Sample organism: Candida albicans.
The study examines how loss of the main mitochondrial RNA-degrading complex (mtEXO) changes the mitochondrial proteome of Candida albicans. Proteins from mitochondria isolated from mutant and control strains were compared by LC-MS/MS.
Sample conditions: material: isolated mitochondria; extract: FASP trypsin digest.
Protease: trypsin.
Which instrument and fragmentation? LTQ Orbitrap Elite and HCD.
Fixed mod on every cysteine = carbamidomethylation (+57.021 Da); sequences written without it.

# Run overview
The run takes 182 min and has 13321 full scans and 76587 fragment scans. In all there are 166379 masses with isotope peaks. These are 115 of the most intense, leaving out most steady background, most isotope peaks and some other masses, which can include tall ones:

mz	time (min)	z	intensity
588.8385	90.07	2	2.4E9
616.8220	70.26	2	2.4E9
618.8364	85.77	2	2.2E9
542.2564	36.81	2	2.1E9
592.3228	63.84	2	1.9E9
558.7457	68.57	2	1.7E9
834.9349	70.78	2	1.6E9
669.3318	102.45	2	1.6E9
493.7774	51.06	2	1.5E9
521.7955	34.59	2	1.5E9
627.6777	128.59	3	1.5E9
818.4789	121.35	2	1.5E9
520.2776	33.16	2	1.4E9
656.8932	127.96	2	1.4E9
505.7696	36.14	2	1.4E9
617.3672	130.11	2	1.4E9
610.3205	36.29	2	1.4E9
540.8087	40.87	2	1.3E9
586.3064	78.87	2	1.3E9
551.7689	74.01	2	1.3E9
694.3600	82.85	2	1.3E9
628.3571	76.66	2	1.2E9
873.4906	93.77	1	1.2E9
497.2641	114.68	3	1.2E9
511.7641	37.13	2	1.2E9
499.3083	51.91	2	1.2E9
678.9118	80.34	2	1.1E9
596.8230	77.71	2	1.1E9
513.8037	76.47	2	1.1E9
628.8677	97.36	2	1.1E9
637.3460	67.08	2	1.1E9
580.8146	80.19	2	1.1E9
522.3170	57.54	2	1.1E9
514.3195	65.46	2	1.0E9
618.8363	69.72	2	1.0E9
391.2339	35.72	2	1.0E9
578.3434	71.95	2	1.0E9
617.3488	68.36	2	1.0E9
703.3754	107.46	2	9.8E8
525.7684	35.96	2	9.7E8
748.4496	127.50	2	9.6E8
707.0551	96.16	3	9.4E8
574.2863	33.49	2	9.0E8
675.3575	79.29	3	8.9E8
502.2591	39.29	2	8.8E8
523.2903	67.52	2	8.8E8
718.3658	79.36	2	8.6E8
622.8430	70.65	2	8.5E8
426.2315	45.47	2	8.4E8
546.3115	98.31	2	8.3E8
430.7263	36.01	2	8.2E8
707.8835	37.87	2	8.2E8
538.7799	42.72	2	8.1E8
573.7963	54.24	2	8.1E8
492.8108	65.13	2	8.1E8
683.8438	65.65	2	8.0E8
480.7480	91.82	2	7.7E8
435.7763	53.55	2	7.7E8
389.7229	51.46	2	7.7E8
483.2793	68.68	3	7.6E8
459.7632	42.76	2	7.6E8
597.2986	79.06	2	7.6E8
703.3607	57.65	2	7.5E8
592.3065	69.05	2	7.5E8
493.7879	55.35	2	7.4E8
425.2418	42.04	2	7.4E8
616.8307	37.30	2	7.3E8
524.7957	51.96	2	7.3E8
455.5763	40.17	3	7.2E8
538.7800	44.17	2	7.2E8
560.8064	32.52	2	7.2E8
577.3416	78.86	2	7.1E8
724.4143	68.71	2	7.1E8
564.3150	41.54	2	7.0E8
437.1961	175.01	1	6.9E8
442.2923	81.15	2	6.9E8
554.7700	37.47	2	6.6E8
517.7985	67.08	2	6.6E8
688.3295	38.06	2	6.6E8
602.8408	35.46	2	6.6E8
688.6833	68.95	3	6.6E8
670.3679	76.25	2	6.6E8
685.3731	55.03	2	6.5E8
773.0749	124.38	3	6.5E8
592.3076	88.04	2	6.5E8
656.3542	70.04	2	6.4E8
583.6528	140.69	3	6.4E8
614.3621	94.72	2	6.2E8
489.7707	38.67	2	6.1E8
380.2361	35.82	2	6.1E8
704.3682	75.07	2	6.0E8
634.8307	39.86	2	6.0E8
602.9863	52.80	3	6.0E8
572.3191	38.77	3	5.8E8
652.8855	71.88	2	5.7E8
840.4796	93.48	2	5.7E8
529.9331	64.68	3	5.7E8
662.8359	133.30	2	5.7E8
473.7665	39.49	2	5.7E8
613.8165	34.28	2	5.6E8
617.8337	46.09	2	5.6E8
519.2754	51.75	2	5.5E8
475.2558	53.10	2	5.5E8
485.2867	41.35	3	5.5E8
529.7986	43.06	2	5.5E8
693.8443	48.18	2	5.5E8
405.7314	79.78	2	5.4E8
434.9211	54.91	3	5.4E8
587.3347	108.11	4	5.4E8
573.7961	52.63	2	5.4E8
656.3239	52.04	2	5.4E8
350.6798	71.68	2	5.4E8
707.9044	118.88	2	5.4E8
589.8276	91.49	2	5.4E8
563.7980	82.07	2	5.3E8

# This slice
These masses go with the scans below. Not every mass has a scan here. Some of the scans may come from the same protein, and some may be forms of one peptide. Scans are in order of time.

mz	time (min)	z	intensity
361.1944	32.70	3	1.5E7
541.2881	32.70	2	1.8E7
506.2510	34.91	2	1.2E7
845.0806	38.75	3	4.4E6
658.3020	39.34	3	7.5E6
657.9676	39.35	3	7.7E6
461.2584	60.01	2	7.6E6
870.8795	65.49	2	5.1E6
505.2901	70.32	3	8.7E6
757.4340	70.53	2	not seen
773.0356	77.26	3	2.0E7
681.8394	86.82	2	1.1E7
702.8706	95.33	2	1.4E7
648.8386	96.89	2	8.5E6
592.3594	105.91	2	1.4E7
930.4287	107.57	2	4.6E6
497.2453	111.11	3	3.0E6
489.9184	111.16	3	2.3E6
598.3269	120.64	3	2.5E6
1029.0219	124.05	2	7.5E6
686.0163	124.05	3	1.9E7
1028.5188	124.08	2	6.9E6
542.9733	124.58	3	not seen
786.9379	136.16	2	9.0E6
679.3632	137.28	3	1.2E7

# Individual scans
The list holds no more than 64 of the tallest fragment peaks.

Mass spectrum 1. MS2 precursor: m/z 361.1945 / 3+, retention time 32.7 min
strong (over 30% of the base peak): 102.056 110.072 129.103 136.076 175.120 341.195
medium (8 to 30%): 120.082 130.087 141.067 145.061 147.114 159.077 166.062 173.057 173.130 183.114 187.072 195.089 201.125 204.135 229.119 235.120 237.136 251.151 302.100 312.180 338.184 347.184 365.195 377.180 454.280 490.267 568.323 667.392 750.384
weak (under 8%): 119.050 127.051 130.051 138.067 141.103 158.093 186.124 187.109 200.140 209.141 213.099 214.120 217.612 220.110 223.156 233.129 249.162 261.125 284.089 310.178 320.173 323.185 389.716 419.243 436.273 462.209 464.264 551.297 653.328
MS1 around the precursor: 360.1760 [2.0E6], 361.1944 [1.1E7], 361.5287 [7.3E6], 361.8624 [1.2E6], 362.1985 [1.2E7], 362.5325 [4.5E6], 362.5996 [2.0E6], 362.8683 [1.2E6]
Assigned peaks: y(1) (147.11), y(2) (204.14), y(3) (341.20), y(4) (454.28), y(5) (568.32), y(6) (667.39), b(2) (229.12), y(1)-H2O (129.10), y(1)-NH3 (130.09), y(2)-H2O (186.12), y(2)-NH3 (187.11), y(3)-H2O (323.19), y(4)-H2O (436.27), y(5)-NH3 (551.30), y(7)-H2O²⁺ (389.72), a(2) (201.13), int(DGE-H2O) (284.09), int(DGE) (302.10), int(NLH) (365.20), int(VNLH) (464.26), imm E (102.06), imm H (110.07)
Interpretation: LDGEVNLHGK (0.99)
Protein: ATP-binding cassette glutathione S-conjugate transporter (YCF1, A0A1D8PR42)

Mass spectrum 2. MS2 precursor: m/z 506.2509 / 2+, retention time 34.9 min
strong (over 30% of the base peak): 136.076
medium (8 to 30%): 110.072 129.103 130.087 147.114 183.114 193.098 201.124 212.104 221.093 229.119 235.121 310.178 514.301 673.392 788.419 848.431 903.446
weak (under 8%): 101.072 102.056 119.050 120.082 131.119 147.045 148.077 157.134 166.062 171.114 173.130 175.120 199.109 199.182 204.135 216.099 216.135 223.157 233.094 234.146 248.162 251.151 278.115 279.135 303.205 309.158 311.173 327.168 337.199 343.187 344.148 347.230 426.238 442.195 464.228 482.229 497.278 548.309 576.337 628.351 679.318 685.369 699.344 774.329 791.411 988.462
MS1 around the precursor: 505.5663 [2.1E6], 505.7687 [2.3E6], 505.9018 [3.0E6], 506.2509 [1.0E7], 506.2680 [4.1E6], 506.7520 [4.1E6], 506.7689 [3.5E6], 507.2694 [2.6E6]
Assigned peaks: y(1) (147.11), y(2) (204.14), y(3) (303.21), y(5) (514.30), y(6) (628.35), y(7) (791.41), y(8) (848.43), b(2) (221.09), y(1)-H2O (129.10), y(1)-NH3 (130.09), y(5)-NH3 (497.28), a(2) (193.10), int(NP) (212.10), int(YN) (278.12), int(PNV) (311.17), imm Y (136.08)
Interpretation: YGYNPNVGK (0.99)
Protein: ATP-binding cassette glutathione S-conjugate transporter (YCF1, A0A1D8PR42)

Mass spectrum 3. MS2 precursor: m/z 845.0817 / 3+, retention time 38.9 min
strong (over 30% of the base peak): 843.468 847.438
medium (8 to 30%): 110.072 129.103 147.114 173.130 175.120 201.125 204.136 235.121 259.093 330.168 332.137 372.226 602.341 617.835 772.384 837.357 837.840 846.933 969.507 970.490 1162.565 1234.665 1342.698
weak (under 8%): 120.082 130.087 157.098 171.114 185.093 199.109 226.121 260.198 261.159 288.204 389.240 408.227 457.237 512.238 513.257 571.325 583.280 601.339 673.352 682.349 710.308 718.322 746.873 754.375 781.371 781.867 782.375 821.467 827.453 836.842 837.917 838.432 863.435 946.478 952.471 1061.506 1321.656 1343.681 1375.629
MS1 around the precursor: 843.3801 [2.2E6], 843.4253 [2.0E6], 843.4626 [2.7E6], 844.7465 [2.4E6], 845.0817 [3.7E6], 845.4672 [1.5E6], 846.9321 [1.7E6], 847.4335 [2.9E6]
Assigned peaks: y(1) (147.11), y(2) (260.20), y(3) (389.24), y(8) (946.48), y(9) (1061.51), y(10) (1162.57), y(14)²⁺ (781.37), b(2)²⁺ (129.10), b(3) (372.23), b(7) (772.38), b(9) (970.49), y(1)-NH3 (130.09), b(4)-H2O²⁺ (235.12), b(7)-H2O (754.38), b(9)-H2O (952.47), y(14)²⁺+i (781.87), y(14)²⁺+2i (782.38)
Interpretation: KKDDSPTPTPSSQTDTNNEVEIK as its M+2 isotope (0.90)
Protein: ATP-binding cassette glutathione S-conjugate transporter (YCF1, A0A1D8PR42)

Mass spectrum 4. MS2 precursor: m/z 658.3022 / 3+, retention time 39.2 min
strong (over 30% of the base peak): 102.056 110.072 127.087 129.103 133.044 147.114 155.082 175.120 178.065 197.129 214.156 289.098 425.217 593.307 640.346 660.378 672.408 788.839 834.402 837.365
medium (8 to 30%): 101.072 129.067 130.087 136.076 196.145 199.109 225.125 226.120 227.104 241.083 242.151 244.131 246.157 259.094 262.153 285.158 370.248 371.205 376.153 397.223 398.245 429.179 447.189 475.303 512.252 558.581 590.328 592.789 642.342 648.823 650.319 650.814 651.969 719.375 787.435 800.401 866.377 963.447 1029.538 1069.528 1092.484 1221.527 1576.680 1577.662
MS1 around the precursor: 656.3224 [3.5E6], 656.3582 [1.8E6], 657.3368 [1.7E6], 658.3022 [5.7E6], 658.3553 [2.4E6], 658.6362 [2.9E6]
Assigned peaks: y(1) (175.12), y(2) (246.16), y(4) (475.30), y(5) (590.33), y(6) (719.38), y(7) (834.40), y(8) (963.45), y(9) (1092.48), y(10) (1221.53), y(13) (1576.68), y(13)²⁺ (788.84), y(14)²⁺ (837.37), y(14)³⁺ (558.58), b(2) (242.15), b(2)-NH3 (225.13), a(1) (101.07), a(2) (214.16), prec-H2O³⁺ (651.97), imm E (102.06)
Interpretation: QLGPPEEEEEDEDTKAR as its M+1 isotope (0.99)
Protein: ATP-binding cassette glutathione S-conjugate transporter (YCF1, A0A1D8PR42)

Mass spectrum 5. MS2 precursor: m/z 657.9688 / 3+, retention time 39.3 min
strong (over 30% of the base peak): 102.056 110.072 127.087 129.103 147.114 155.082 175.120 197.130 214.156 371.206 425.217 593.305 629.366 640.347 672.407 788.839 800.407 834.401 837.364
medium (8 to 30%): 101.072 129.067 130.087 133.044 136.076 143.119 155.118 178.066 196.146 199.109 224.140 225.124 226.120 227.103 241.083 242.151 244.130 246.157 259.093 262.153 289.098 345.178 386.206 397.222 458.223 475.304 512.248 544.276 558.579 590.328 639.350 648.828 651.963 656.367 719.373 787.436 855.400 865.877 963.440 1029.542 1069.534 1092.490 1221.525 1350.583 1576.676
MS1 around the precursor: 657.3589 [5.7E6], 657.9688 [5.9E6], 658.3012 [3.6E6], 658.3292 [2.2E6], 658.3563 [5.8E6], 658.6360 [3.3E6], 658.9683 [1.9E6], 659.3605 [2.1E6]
Assigned peaks: y(1) (175.12), y(2) (246.16), y(4) (475.30), y(5) (590.33), y(6) (719.37), y(7) (834.40), y(8) (963.44), y(9) (1092.49), y(10) (1221.53), y(11) (1350.58), y(13) (1576.68), y(13)²⁺ (788.84), y(14)²⁺ (837.36), y(14)³⁺ (558.58), y(15)²⁺ (865.88), b(2) (242.15), b(2)-H2O (224.14), b(2)-NH3 (225.12), a(1) (101.07), a(2) (214.16), prec-H2O³⁺ (651.96), int(DTK) (345.18), imm E (102.06)
Interpretation: QLGPPEEEEEDEDTKAR (0.99)
Protein: ATP-binding cassette glutathione S-conjugate transporter (YCF1, A0A1D8PR42)

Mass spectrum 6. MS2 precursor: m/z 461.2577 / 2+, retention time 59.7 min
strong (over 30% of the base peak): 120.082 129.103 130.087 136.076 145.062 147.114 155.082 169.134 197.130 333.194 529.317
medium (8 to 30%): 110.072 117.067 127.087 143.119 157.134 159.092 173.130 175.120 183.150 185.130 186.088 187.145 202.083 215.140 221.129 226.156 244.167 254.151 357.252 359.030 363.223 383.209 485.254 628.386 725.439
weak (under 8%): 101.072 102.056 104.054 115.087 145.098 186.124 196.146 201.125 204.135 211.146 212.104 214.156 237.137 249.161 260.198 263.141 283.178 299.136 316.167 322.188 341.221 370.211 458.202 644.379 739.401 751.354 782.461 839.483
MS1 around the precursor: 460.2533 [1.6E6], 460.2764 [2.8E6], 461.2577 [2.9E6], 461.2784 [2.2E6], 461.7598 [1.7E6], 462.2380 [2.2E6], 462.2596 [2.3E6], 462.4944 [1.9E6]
Assigned peaks: y(1) (147.11), y(2) (204.14), y(1)-H2O (129.10), y(1)-NH3 (130.09), y(2)-H2O (186.12), y(3)-H2O (333.19), a(1) (101.07), a(2) (214.16), imm E (102.06), imm F (120.08)
Interpretation: QLIESFGK (0.90)
Protein: ATP-binding cassette glutathione S-conjugate transporter (YCF1, A0A1D8PR42)

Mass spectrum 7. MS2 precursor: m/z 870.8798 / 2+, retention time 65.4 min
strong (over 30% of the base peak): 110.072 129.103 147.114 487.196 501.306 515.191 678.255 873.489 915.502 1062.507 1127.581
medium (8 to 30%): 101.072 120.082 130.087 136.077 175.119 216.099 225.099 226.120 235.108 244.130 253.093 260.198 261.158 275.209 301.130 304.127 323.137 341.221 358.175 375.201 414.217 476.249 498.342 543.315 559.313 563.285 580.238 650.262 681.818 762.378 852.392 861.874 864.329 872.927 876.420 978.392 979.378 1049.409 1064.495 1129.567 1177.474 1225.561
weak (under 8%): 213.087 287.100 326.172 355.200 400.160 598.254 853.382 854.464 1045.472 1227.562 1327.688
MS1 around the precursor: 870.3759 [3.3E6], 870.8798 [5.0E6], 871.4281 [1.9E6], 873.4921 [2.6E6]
Assigned peaks: y(1) (147.11), y(2) (261.16), y(3) (375.20), y(4) (476.25), y(5) (563.29), y(7) (762.38), y(8) (876.42), y(9) (1062.51), y(10) (1225.56), y(11)²⁺ (681.82), b(4) (515.19), b(5) (678.26), b(6) (864.33), b(7) (978.39), b(8) (1049.41), b(9) (1177.47), y(1)-H2O (129.10), y(1)-NH3 (130.09), y(2)-NH3 (244.13), y(3)-NH3 (358.18), y(9)-NH3 (1045.47), b(9)-H2O²⁺ (580.24), a(2) (235.11), a(4) (487.20), a(5) (650.26), prec-NH3²⁺ (861.87), int(QS) (216.10), int(DH-CO) (225.10), int(DH) (253.09), int(HY) (301.13), imm Q (101.07), imm H (110.07), imm F (120.08), imm Y (136.08)
Interpretation: DFDHYWNAQSTNNK as its M+1 isotope (0.99)
Protein: ATP-binding cassette glutathione S-conjugate transporter (YCF1, A0A1D8PR42)

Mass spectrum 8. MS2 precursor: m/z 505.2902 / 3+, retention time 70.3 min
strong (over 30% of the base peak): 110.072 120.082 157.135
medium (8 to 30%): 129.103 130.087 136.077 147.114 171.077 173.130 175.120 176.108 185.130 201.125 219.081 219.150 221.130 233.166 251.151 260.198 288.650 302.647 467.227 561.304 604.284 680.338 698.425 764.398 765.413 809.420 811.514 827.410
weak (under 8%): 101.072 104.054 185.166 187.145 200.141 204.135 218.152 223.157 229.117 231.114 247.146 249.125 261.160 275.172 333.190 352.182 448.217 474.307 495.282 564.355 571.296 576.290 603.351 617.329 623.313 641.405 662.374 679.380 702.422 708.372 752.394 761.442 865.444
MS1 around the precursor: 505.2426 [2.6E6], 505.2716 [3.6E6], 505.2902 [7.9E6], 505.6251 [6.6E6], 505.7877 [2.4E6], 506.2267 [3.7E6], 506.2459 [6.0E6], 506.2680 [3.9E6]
Assigned peaks: y(1) (147.11), y(2) (260.20), y(3)²⁺ (187.15), y(6) (641.41), y(7) (698.43), y(8) (811.51), b(2) (251.15), b(4) (467.23), b(5) (604.28), b(5)²⁺ (302.65), b(6)²⁺ (352.18), b(11)²⁺ (571.30), y(1)-H2O (129.10), y(1)-NH3 (130.09), a(2) (223.16), a(5) (576.29), imm H (110.07)
Interpretation: HLTDHVLGPNGLLK (0.99)
Protein: ATP-binding cassette glutathione S-conjugate transporter (YCF1, A0A1D8PR42)
Likely co-fragmented peptide: SLTFIDSAR, 2+, precursor 505.27. Ions: y(1) (175.12), b(2) (201.13), y(3) (333.19), y(4) (448.22), y(5) (561.30), y(6) (708.37), y(7) (809.42)

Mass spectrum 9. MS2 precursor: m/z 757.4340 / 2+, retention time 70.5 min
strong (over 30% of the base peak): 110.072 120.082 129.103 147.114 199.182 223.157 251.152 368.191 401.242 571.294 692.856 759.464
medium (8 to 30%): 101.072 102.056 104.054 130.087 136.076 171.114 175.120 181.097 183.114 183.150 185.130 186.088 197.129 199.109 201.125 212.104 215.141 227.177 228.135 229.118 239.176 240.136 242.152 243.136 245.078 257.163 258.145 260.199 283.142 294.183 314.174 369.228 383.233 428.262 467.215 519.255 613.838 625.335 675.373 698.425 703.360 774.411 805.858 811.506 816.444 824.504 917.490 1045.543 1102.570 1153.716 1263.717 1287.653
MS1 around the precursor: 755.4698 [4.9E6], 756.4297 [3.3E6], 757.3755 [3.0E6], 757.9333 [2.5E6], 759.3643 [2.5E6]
The same neutral mass as scan 8, at another charge and at about the same time. Recurring here: scan 8's b(2), b(11)²⁺, y(1), y(2), y(7) and y(8).
Assigned peaks: y(1) (147.11), y(2) (260.20), y(7) (698.43), y(8) (811.51), y(12) (1263.72), b(2) (251.15), b(6) (703.36), b(7) (816.44), b(11)²⁺ (571.29), y(1)-H2O (129.10), y(1)-NH3 (130.09), b(13)-H2O²⁺ (675.37), a(2) (223.16), imm H (110.07)
Interpretation: HLTDHVLGPNGLLK (0.90)
Protein: ATP-binding cassette glutathione S-conjugate transporter (YCF1, A0A1D8PR42)

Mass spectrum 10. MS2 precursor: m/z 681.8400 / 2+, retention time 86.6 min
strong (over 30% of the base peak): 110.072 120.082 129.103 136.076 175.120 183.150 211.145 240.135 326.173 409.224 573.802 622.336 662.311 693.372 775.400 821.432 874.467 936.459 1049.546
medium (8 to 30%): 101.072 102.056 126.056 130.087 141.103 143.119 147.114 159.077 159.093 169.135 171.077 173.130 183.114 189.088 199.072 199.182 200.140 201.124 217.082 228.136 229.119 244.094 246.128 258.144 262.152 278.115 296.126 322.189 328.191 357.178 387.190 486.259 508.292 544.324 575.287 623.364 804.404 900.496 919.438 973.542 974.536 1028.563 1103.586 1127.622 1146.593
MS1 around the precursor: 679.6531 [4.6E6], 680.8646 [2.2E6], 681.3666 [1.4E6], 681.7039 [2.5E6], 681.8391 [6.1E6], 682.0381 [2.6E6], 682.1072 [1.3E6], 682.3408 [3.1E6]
Assigned peaks: y(1) (175.12), y(2) (262.15), y(3) (409.22), y(4) (508.29), y(5) (622.34), y(6) (693.37), y(7) (821.43), y(8) (936.46), y(9) (1049.55), y(10) (1146.59), y(10)²⁺ (573.80), b(2) (217.08), y(7)-NH3 (804.40), y(8)-NH3 (919.44), b(2)-H2O (199.07), b(3)-H2O (296.13), a(1) (102.06), a(2) (189.09), int(PLD) (326.17), int(LDQ) (357.18), imm Q (101.07), imm F (120.08)
Interpretation: ESPLDQANVFSR (0.99)
Protein: ATP-binding cassette glutathione S-conjugate transporter (YCF1, A0A1D8PR42)
Likely co-fragmented peptide: ASVEVVISPTSDR, 2+, precursor 680.36. Ions: b(2) (159.08), b(4) (387.19), b(5) (486.26), y(6) (662.31), y(7) (775.40), y(8) (874.47), y(9) (973.54)

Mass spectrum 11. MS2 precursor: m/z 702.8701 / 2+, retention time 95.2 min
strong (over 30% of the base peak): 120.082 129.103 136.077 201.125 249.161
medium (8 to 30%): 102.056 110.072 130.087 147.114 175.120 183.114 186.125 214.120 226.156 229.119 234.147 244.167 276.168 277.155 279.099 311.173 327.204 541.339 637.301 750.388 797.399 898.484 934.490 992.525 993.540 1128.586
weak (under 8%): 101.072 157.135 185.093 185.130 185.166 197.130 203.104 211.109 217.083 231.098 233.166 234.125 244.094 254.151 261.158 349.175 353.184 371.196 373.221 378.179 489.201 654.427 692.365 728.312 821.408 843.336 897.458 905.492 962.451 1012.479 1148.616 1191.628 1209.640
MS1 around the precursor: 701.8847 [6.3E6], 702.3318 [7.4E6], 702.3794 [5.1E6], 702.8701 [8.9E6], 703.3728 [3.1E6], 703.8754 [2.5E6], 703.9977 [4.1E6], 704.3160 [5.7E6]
Assigned peaks: y(1) (147.11), y(2) (244.17), y(5) (541.34), y(6) (654.43), y(8) (898.48), y(10) (1128.59), b(2) (277.16), y(1)-H2O (129.10), y(1)-NH3 (130.09), y(2)-H2O (226.16), a(2) (249.16), imm E (102.06), imm Y (136.08)
Interpretation: YLTEEDLPSLPK (0.99)
Protein: ATP-binding cassette glutathione S-conjugate transporter (YCF1, A0A1D8PR42)
Likely co-fragmented peptide: EVYDFLSTACAK, 2+, precursor 702.33. Ions: b(2) (229.12), y(6) (637.30), y(7) (750.39), y(8) (897.46), y(9) (1012.48)

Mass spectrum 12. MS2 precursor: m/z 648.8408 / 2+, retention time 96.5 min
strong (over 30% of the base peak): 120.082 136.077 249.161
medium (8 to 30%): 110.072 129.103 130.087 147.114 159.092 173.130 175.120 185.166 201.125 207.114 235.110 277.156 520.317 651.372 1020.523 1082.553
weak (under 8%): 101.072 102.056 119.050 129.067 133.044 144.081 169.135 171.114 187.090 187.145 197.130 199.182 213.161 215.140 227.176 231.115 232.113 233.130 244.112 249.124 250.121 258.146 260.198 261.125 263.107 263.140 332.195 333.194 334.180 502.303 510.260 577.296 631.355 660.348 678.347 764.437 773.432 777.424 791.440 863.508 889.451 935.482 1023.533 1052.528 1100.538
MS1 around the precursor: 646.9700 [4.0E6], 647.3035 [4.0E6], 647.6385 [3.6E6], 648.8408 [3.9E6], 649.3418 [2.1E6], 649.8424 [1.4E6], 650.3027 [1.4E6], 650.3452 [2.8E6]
Assigned peaks: y(1) (147.11), y(2) (260.20), y(4) (520.32), y(6) (777.42), y(8) (1020.52), b(2) (277.16), b(3) (334.18), y(1)-H2O (129.10), y(1)-NH3 (130.09), y(4)-H2O (502.30), y(5)-NH3 (631.36), a(2) (249.16), imm Q (101.07), imm E (102.06), imm Y (136.08), imm W (159.09)
Interpretation: LYGWEQPYLK (0.99)
Protein: ATP-binding cassette glutathione S-conjugate transporter (YCF1, A0A1D8PR42)

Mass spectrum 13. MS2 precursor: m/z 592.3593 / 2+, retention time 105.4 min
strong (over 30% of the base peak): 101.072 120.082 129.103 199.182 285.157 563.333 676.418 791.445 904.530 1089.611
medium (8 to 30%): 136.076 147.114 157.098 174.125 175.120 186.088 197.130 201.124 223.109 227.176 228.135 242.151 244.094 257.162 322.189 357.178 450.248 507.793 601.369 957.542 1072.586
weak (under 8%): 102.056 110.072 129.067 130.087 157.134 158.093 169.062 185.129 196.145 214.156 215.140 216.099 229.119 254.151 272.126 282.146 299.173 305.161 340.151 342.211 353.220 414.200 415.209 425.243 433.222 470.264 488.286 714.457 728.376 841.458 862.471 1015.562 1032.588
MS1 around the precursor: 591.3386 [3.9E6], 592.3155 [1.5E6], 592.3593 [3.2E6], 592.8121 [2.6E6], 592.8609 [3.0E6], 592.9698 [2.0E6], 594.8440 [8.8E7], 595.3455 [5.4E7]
Assigned peaks: y(1) (147.11), y(4) (488.29), y(5) (601.37), y(6) (714.46), y(8) (957.54), b(2) (227.18), b(4) (470.26), y(1)-H2O (129.10), y(1)-NH3 (130.09), a(2) (199.18), imm E (102.06)
Interpretation: LINEILNNIK (0.90)
Protein: ATP-binding cassette glutathione S-conjugate transporter (YCF1, A0A1D8PR42)

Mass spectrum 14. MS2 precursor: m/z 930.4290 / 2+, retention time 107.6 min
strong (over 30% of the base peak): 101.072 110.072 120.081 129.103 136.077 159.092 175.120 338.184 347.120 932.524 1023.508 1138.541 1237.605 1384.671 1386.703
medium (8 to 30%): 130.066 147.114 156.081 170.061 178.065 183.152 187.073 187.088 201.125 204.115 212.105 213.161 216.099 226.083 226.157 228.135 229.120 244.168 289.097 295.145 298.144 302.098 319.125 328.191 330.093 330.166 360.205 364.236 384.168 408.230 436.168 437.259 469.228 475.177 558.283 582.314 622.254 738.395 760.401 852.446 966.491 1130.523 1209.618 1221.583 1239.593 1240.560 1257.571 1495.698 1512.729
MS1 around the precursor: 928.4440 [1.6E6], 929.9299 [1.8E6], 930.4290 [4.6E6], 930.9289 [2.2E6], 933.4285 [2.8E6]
Assigned peaks: y(1) (175.12), y(2) (338.18), y(3) (469.23), y(4) (582.31), y(6) (738.40), y(7) (852.45), y(8) (966.49), y(9) (1023.51), y(10) (1138.54), y(11) (1237.61), y(12) (1384.67), y(13) (1512.73), b(2) (347.12), b(3) (475.18), b(4) (622.25), y(13)-NH3 (1495.70), a(2) (319.13), int(VL) (213.16), int(CQ) (289.10), int(CQF) (436.17), imm Q (101.07), imm F (120.08), imm Y (136.08), imm W (159.09)
Interpretation: WCQFVDGNNGVLMYR as its M+1 isotope (0.99)
Protein: Fad2p (FAD2, Q59WT3)

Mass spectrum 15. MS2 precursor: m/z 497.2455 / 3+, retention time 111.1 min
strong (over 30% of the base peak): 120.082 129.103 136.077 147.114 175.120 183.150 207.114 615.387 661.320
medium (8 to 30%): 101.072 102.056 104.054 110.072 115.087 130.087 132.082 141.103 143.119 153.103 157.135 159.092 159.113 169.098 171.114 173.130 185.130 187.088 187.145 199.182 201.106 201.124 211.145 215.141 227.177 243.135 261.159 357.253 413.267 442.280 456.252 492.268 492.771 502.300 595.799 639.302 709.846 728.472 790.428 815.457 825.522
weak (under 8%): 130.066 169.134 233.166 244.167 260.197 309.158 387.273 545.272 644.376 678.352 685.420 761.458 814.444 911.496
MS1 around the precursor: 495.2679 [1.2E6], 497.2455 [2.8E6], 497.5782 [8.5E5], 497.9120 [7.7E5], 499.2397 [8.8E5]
Assigned peaks: y(1) (175.12), y(4) (442.28), y(6) (644.38), y(9)²⁺ (545.27), y(10)²⁺ (595.80), y(11)²⁺ (661.32), y(12)²⁺ (709.85), b(2) (169.10), a(2) (141.10), imm M (104.05), imm F (120.08)
Interpretation: APMTFFETTPIGR + a sodium ion in place of a proton (+21.982 Da) (site open) (0.90)
Protein: ATP-binding cassette glutathione S-conjugate transporter (YCF1, A0A1D8PR42)

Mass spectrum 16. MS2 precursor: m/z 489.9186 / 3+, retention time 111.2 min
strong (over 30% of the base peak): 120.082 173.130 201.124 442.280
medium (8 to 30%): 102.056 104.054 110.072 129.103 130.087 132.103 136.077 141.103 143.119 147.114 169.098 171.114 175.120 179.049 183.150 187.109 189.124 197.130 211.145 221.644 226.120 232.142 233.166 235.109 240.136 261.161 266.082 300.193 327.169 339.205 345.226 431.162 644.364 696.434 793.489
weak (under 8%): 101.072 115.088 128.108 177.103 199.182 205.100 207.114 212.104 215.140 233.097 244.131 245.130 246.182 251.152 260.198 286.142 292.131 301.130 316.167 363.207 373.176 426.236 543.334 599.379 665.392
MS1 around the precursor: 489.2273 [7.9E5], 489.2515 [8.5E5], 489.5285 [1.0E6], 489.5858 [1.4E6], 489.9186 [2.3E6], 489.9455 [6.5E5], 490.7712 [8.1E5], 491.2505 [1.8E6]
Relative to scan 15, this peptide measures about 21.98 Da lighter. Recurring here: scan 15's b(2), y(1) and y(4).
Assigned peaks: y(1) (175.12), y(2) (232.14), y(3) (345.23), y(4) (442.28), y(4)²⁺ (221.64), b(2) (169.10), a(2) (141.10), imm E (102.06), imm M (104.05), imm F (120.08)
Interpretation: APMTFFETTPIGR (0.99)
Protein: ATP-binding cassette glutathione S-conjugate transporter (YCF1, A0A1D8PR42)

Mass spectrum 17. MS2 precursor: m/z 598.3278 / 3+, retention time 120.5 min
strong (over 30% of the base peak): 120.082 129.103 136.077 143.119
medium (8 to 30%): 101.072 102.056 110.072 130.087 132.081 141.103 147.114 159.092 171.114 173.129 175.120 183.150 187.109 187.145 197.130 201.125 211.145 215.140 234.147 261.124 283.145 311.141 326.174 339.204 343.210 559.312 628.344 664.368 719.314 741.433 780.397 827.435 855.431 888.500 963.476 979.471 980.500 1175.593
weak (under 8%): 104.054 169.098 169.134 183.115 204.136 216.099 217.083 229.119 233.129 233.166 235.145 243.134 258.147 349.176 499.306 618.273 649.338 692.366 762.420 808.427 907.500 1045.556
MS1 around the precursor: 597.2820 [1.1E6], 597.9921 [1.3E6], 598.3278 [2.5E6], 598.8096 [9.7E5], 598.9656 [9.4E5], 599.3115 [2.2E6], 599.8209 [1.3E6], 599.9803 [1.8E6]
Assigned peaks: y(1) (147.11), y(6) (649.34), y(7) (762.42), y(9) (1045.56), b(2) (171.11), y(1)-H2O (129.10), y(1)-NH3 (130.09), b(8)-NH3 (827.44), a(2) (143.12), int(GTV) (258.15), imm Q (101.07), imm M (104.05), imm Y (136.08), imm W (159.09)
Interpretation: VAYVSQVPWIMNGTVK as its M+1 isotope (0.75)
Protein: ATP-binding cassette glutathione S-conjugate transporter (YCF1, A0A1D8PR42), if the peptide is right

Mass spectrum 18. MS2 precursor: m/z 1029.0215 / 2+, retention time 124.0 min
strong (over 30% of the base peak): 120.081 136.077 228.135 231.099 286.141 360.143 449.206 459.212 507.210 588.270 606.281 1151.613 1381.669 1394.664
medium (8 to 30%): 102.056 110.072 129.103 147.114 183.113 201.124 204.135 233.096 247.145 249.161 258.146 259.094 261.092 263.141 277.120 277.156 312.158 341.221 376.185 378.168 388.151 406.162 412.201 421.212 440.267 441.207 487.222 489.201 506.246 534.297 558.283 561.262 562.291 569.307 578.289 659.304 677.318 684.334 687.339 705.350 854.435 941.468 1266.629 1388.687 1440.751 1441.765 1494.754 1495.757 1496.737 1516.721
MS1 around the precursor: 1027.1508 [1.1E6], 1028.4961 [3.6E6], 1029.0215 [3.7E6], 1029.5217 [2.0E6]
Assigned peaks: y(1) (147.11), y(2) (204.14), y(4) (440.27), y(5) (569.31), y(6) (684.33), y(8) (854.44), y(9) (941.47), y(11) (1151.61), y(12) (1266.63), y(13) (1381.67), y(14) (1494.75), b(3) (286.14), b(4) (449.21), b(5) (562.29), y(1)-H2O (129.10), a(3) (258.15), a(4) (421.21), a(5) (534.30), int(DVY) (378.17), imm E (102.06), imm H (110.07), imm Y (136.08), y(14)+i (1495.76)
Interpretation: ADVYLLDDPLSAVDEHVGK as its M+1 isotope (0.99)
Protein: ATP-binding cassette glutathione S-conjugate transporter (YCF1, A0A1D8PR42)

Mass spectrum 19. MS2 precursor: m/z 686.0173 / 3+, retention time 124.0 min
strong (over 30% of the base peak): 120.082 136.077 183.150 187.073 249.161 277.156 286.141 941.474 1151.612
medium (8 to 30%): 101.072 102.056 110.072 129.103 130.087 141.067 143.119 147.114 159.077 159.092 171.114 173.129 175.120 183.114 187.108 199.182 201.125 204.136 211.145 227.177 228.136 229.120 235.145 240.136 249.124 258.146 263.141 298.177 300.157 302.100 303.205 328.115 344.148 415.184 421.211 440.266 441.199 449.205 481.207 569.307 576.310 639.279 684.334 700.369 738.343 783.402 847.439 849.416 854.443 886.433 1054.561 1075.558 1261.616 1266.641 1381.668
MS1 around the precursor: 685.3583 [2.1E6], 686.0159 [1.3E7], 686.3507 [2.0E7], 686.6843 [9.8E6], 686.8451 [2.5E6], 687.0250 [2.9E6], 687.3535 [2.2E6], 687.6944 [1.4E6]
Assigned peaks: y(1) (147.11), y(2) (204.14), y(3) (303.21), y(4) (440.27), y(5) (569.31), y(6) (684.33), y(7) (783.40), y(8) (854.44), y(9) (941.47), y(10) (1054.56), y(11) (1151.61), y(11)²⁺ (576.31), y(12) (1266.64), y(13) (1381.67), b(2) (187.07), b(3) (286.14), b(4) (449.21), y(1)-H2O (129.10), y(1)-NH3 (130.09), y(2)-NH3 (187.11), a(2) (159.08), a(3) (258.15), a(4) (421.21), int(AV-CO) (143.12), int(AV) (171.11), int(LS-CO) (173.13), int(LS-H2O) (183.11), int(PL-CO) (183.15), int(LL-CO) (199.18), int(LS) (201.13), int(PL) (211.15), int(LL) (227.18), int(LD) (229.12), int(VY-CO) (235.15), int(YL-CO) (249.16), int(VY) (263.14), int(YL) (277.16), int(PLS) (298.18), int(DDP) (328.12), int(LDD) (344.15), int(AVDE) (415.18), int(LDDP) (441.20), int(VDEH) (481.21), imm E (102.06), imm H (110.07), imm Y (136.08)
Interpretation: ADVYLLDDPLSAVDEHVGK (0.99)
Protein: ATP-binding cassette glutathione S-conjugate transporter (YCF1, A0A1D8PR42)

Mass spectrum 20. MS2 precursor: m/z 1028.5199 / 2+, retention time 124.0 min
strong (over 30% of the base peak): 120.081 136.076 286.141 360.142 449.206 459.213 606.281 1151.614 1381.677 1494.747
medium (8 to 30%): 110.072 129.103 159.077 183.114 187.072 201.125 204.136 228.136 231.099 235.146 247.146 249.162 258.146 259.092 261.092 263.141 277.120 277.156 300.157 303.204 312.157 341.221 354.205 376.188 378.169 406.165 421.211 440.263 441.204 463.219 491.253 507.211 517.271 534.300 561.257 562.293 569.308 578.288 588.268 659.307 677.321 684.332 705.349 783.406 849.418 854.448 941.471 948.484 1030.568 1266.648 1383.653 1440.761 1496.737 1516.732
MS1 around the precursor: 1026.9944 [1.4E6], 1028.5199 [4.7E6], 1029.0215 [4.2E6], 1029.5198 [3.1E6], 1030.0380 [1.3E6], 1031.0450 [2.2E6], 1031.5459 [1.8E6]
Same neutral mass as scan 19, in a different charge state and at about the same time. Recurring here: that scan's y(5), y(6), y(7), y(8), y(9), y(11), y(12) and y(13).
Assigned peaks: y(2) (204.14), y(3) (303.20), y(4) (440.26), y(5) (569.31), y(6) (684.33), y(7) (783.41), y(8) (854.45), y(9) (941.47), y(11) (1151.61), y(12) (1266.65), y(13) (1381.68), y(14) (1494.75), b(2) (187.07), b(3) (286.14), b(4) (449.21), b(5) (562.29), y(1)-H2O (129.10), a(2) (159.08), a(3) (258.15), a(4) (421.21), int(LS-H2O) (183.11), int(LS) (201.13), int(VY-CO) (235.15), int(YL-CO) (249.16), int(VY) (263.14), int(YL) (277.16), int(DVY) (378.17), int(LDDP) (441.20), int(DVYL) (491.25), imm H (110.07), imm Y (136.08)
Interpretation: ADVYLLDDPLSAVDEHVGK (0.99)
Protein: ATP-binding cassette glutathione S-conjugate transporter (YCF1, A0A1D8PR42)

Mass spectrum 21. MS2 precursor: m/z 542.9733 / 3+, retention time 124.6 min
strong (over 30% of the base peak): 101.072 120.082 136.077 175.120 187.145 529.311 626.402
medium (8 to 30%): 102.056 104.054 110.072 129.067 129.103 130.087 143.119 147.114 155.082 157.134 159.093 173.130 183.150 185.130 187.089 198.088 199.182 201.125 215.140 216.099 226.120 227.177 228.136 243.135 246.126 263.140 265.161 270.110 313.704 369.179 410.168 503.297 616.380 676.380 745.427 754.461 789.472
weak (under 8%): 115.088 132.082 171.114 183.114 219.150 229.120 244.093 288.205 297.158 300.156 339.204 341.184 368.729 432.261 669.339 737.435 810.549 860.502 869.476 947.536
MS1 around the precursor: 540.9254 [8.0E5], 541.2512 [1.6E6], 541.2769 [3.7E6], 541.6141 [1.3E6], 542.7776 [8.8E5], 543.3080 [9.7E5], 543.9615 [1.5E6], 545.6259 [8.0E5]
Assigned peaks: y(1) (175.12), y(2) (288.21), y(5) (626.40), y(5)²⁺ (313.70), y(6) (754.46), b(2) (129.07), y(6)-NH3 (737.44), a(2) (101.07), int(DAL) (300.16), int(PQL) (339.20), imm F (120.08)
Interpretation: GAQDALAFVQPQLLR (0.90)
Protein: ATP-binding cassette glutathione S-conjugate transporter (YCF1, A0A1D8PR42)

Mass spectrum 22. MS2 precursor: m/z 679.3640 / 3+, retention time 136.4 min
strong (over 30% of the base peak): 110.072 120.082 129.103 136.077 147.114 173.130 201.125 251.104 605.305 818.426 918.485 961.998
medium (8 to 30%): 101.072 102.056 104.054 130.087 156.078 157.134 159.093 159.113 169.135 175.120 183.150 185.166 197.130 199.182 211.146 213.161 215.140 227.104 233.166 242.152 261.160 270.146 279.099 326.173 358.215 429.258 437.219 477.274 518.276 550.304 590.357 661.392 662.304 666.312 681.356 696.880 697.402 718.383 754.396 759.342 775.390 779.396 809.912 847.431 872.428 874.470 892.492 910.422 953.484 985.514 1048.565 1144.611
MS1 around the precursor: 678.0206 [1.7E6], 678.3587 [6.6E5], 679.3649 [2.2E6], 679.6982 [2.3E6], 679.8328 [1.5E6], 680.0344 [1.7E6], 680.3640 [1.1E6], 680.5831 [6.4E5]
Assigned peaks: -
Interpretation: no peptide assigned

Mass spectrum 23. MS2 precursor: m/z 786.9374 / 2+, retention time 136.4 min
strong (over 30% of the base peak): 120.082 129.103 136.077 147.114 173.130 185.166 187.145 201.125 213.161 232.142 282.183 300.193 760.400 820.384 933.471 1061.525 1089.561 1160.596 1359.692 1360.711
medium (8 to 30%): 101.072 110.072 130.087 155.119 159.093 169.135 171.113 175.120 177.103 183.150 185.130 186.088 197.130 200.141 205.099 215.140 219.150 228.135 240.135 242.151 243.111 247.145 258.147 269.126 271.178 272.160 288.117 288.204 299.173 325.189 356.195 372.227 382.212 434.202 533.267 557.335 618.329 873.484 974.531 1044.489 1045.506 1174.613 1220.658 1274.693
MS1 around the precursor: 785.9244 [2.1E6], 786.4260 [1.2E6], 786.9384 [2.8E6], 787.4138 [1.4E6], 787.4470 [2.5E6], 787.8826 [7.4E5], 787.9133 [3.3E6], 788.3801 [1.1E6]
Assigned peaks: y(1) (175.12), y(2) (232.14), y(4) (434.20), y(5) (533.27), y(7) (760.40), y(8) (873.48), y(9) (974.53), y(10) (1089.56), y(11) (1160.60), y(13) (1360.71), b(2) (213.16), b(3) (300.19), b(3)-H2O (282.18), a(2) (185.17), int(SIA) (272.16)
Interpretation: VLSIADTLNLVSDGR (0.99)
Protein: ATP-binding cassette glutathione S-conjugate transporter (YCF1, A0A1D8PR42)

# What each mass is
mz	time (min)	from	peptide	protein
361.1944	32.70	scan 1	LDGEVNLHGK	YCF1
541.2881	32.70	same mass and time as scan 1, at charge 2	LDGEVNLHGK	YCF1
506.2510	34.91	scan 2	YGYNPNVGK	YCF1
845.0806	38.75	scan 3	KKDDSPTPTPSSQTDTNNEVEIK as its M+2 isotope	YCF1
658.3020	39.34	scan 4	QLGPPEEEEEDEDTKAR as its M+1 isotope	YCF1
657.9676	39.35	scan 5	QLGPPEEEEEDEDTKAR	YCF1
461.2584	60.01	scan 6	QLIESFGK	YCF1
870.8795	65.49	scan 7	DFDHYWNAQSTNNK as its M+1 isotope	YCF1
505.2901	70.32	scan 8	HLTDHVLGPNGLLK	YCF1
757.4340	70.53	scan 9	HLTDHVLGPNGLLK	YCF1
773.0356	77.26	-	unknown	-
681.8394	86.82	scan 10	ESPLDQANVFSR	YCF1
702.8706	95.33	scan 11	YLTEEDLPSLPK	YCF1
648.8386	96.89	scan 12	LYGWEQPYLK	YCF1
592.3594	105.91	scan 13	LINEILNNIK	YCF1
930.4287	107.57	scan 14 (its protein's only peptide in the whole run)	WCQFVDGNNGVLMYR as its M+1 isotope	FAD2 (rests on one peptide)
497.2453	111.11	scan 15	APMTFFETTPIGR, carrying a sodium ion in place of a proton (+21.982 Da) at an undetermined site	YCF1
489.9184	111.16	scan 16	APMTFFETTPIGR	YCF1
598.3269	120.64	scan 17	VAYVSQVPWIMNGTVK as its M+1 isotope (uncertain)	YCF1, if the peptide is right
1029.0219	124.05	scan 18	ADVYLLDDPLSAVDEHVGK as its M+1 isotope	YCF1
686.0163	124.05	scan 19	ADVYLLDDPLSAVDEHVGK	YCF1
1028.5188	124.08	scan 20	ADVYLLDDPLSAVDEHVGK	YCF1
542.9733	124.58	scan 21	GAQDALAFVQPQLLR	YCF1
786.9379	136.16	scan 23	VLSIADTLNLVSDGR	YCF1
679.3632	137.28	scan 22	unknown	-

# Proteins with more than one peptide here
- Scans 1, 2, 3, 4, 5, 6, 7, 8, 9, 10, 11, 12, 13, 15, 16, 18, 19, 20, 21 and 23: 15 peptides of ATP-binding cassette glutathione S-conjugate transporter (YCF1, A0A1D8PR42). These scans cover residues 250-261, 278-289, 299-312, 334-348, 513-522, 526-535, 712-721, 800-832, 845-859, 879-909, 947-963, 1020-1028 and 1074-1086 of its 1579 residues. Scan 17 may belong here too.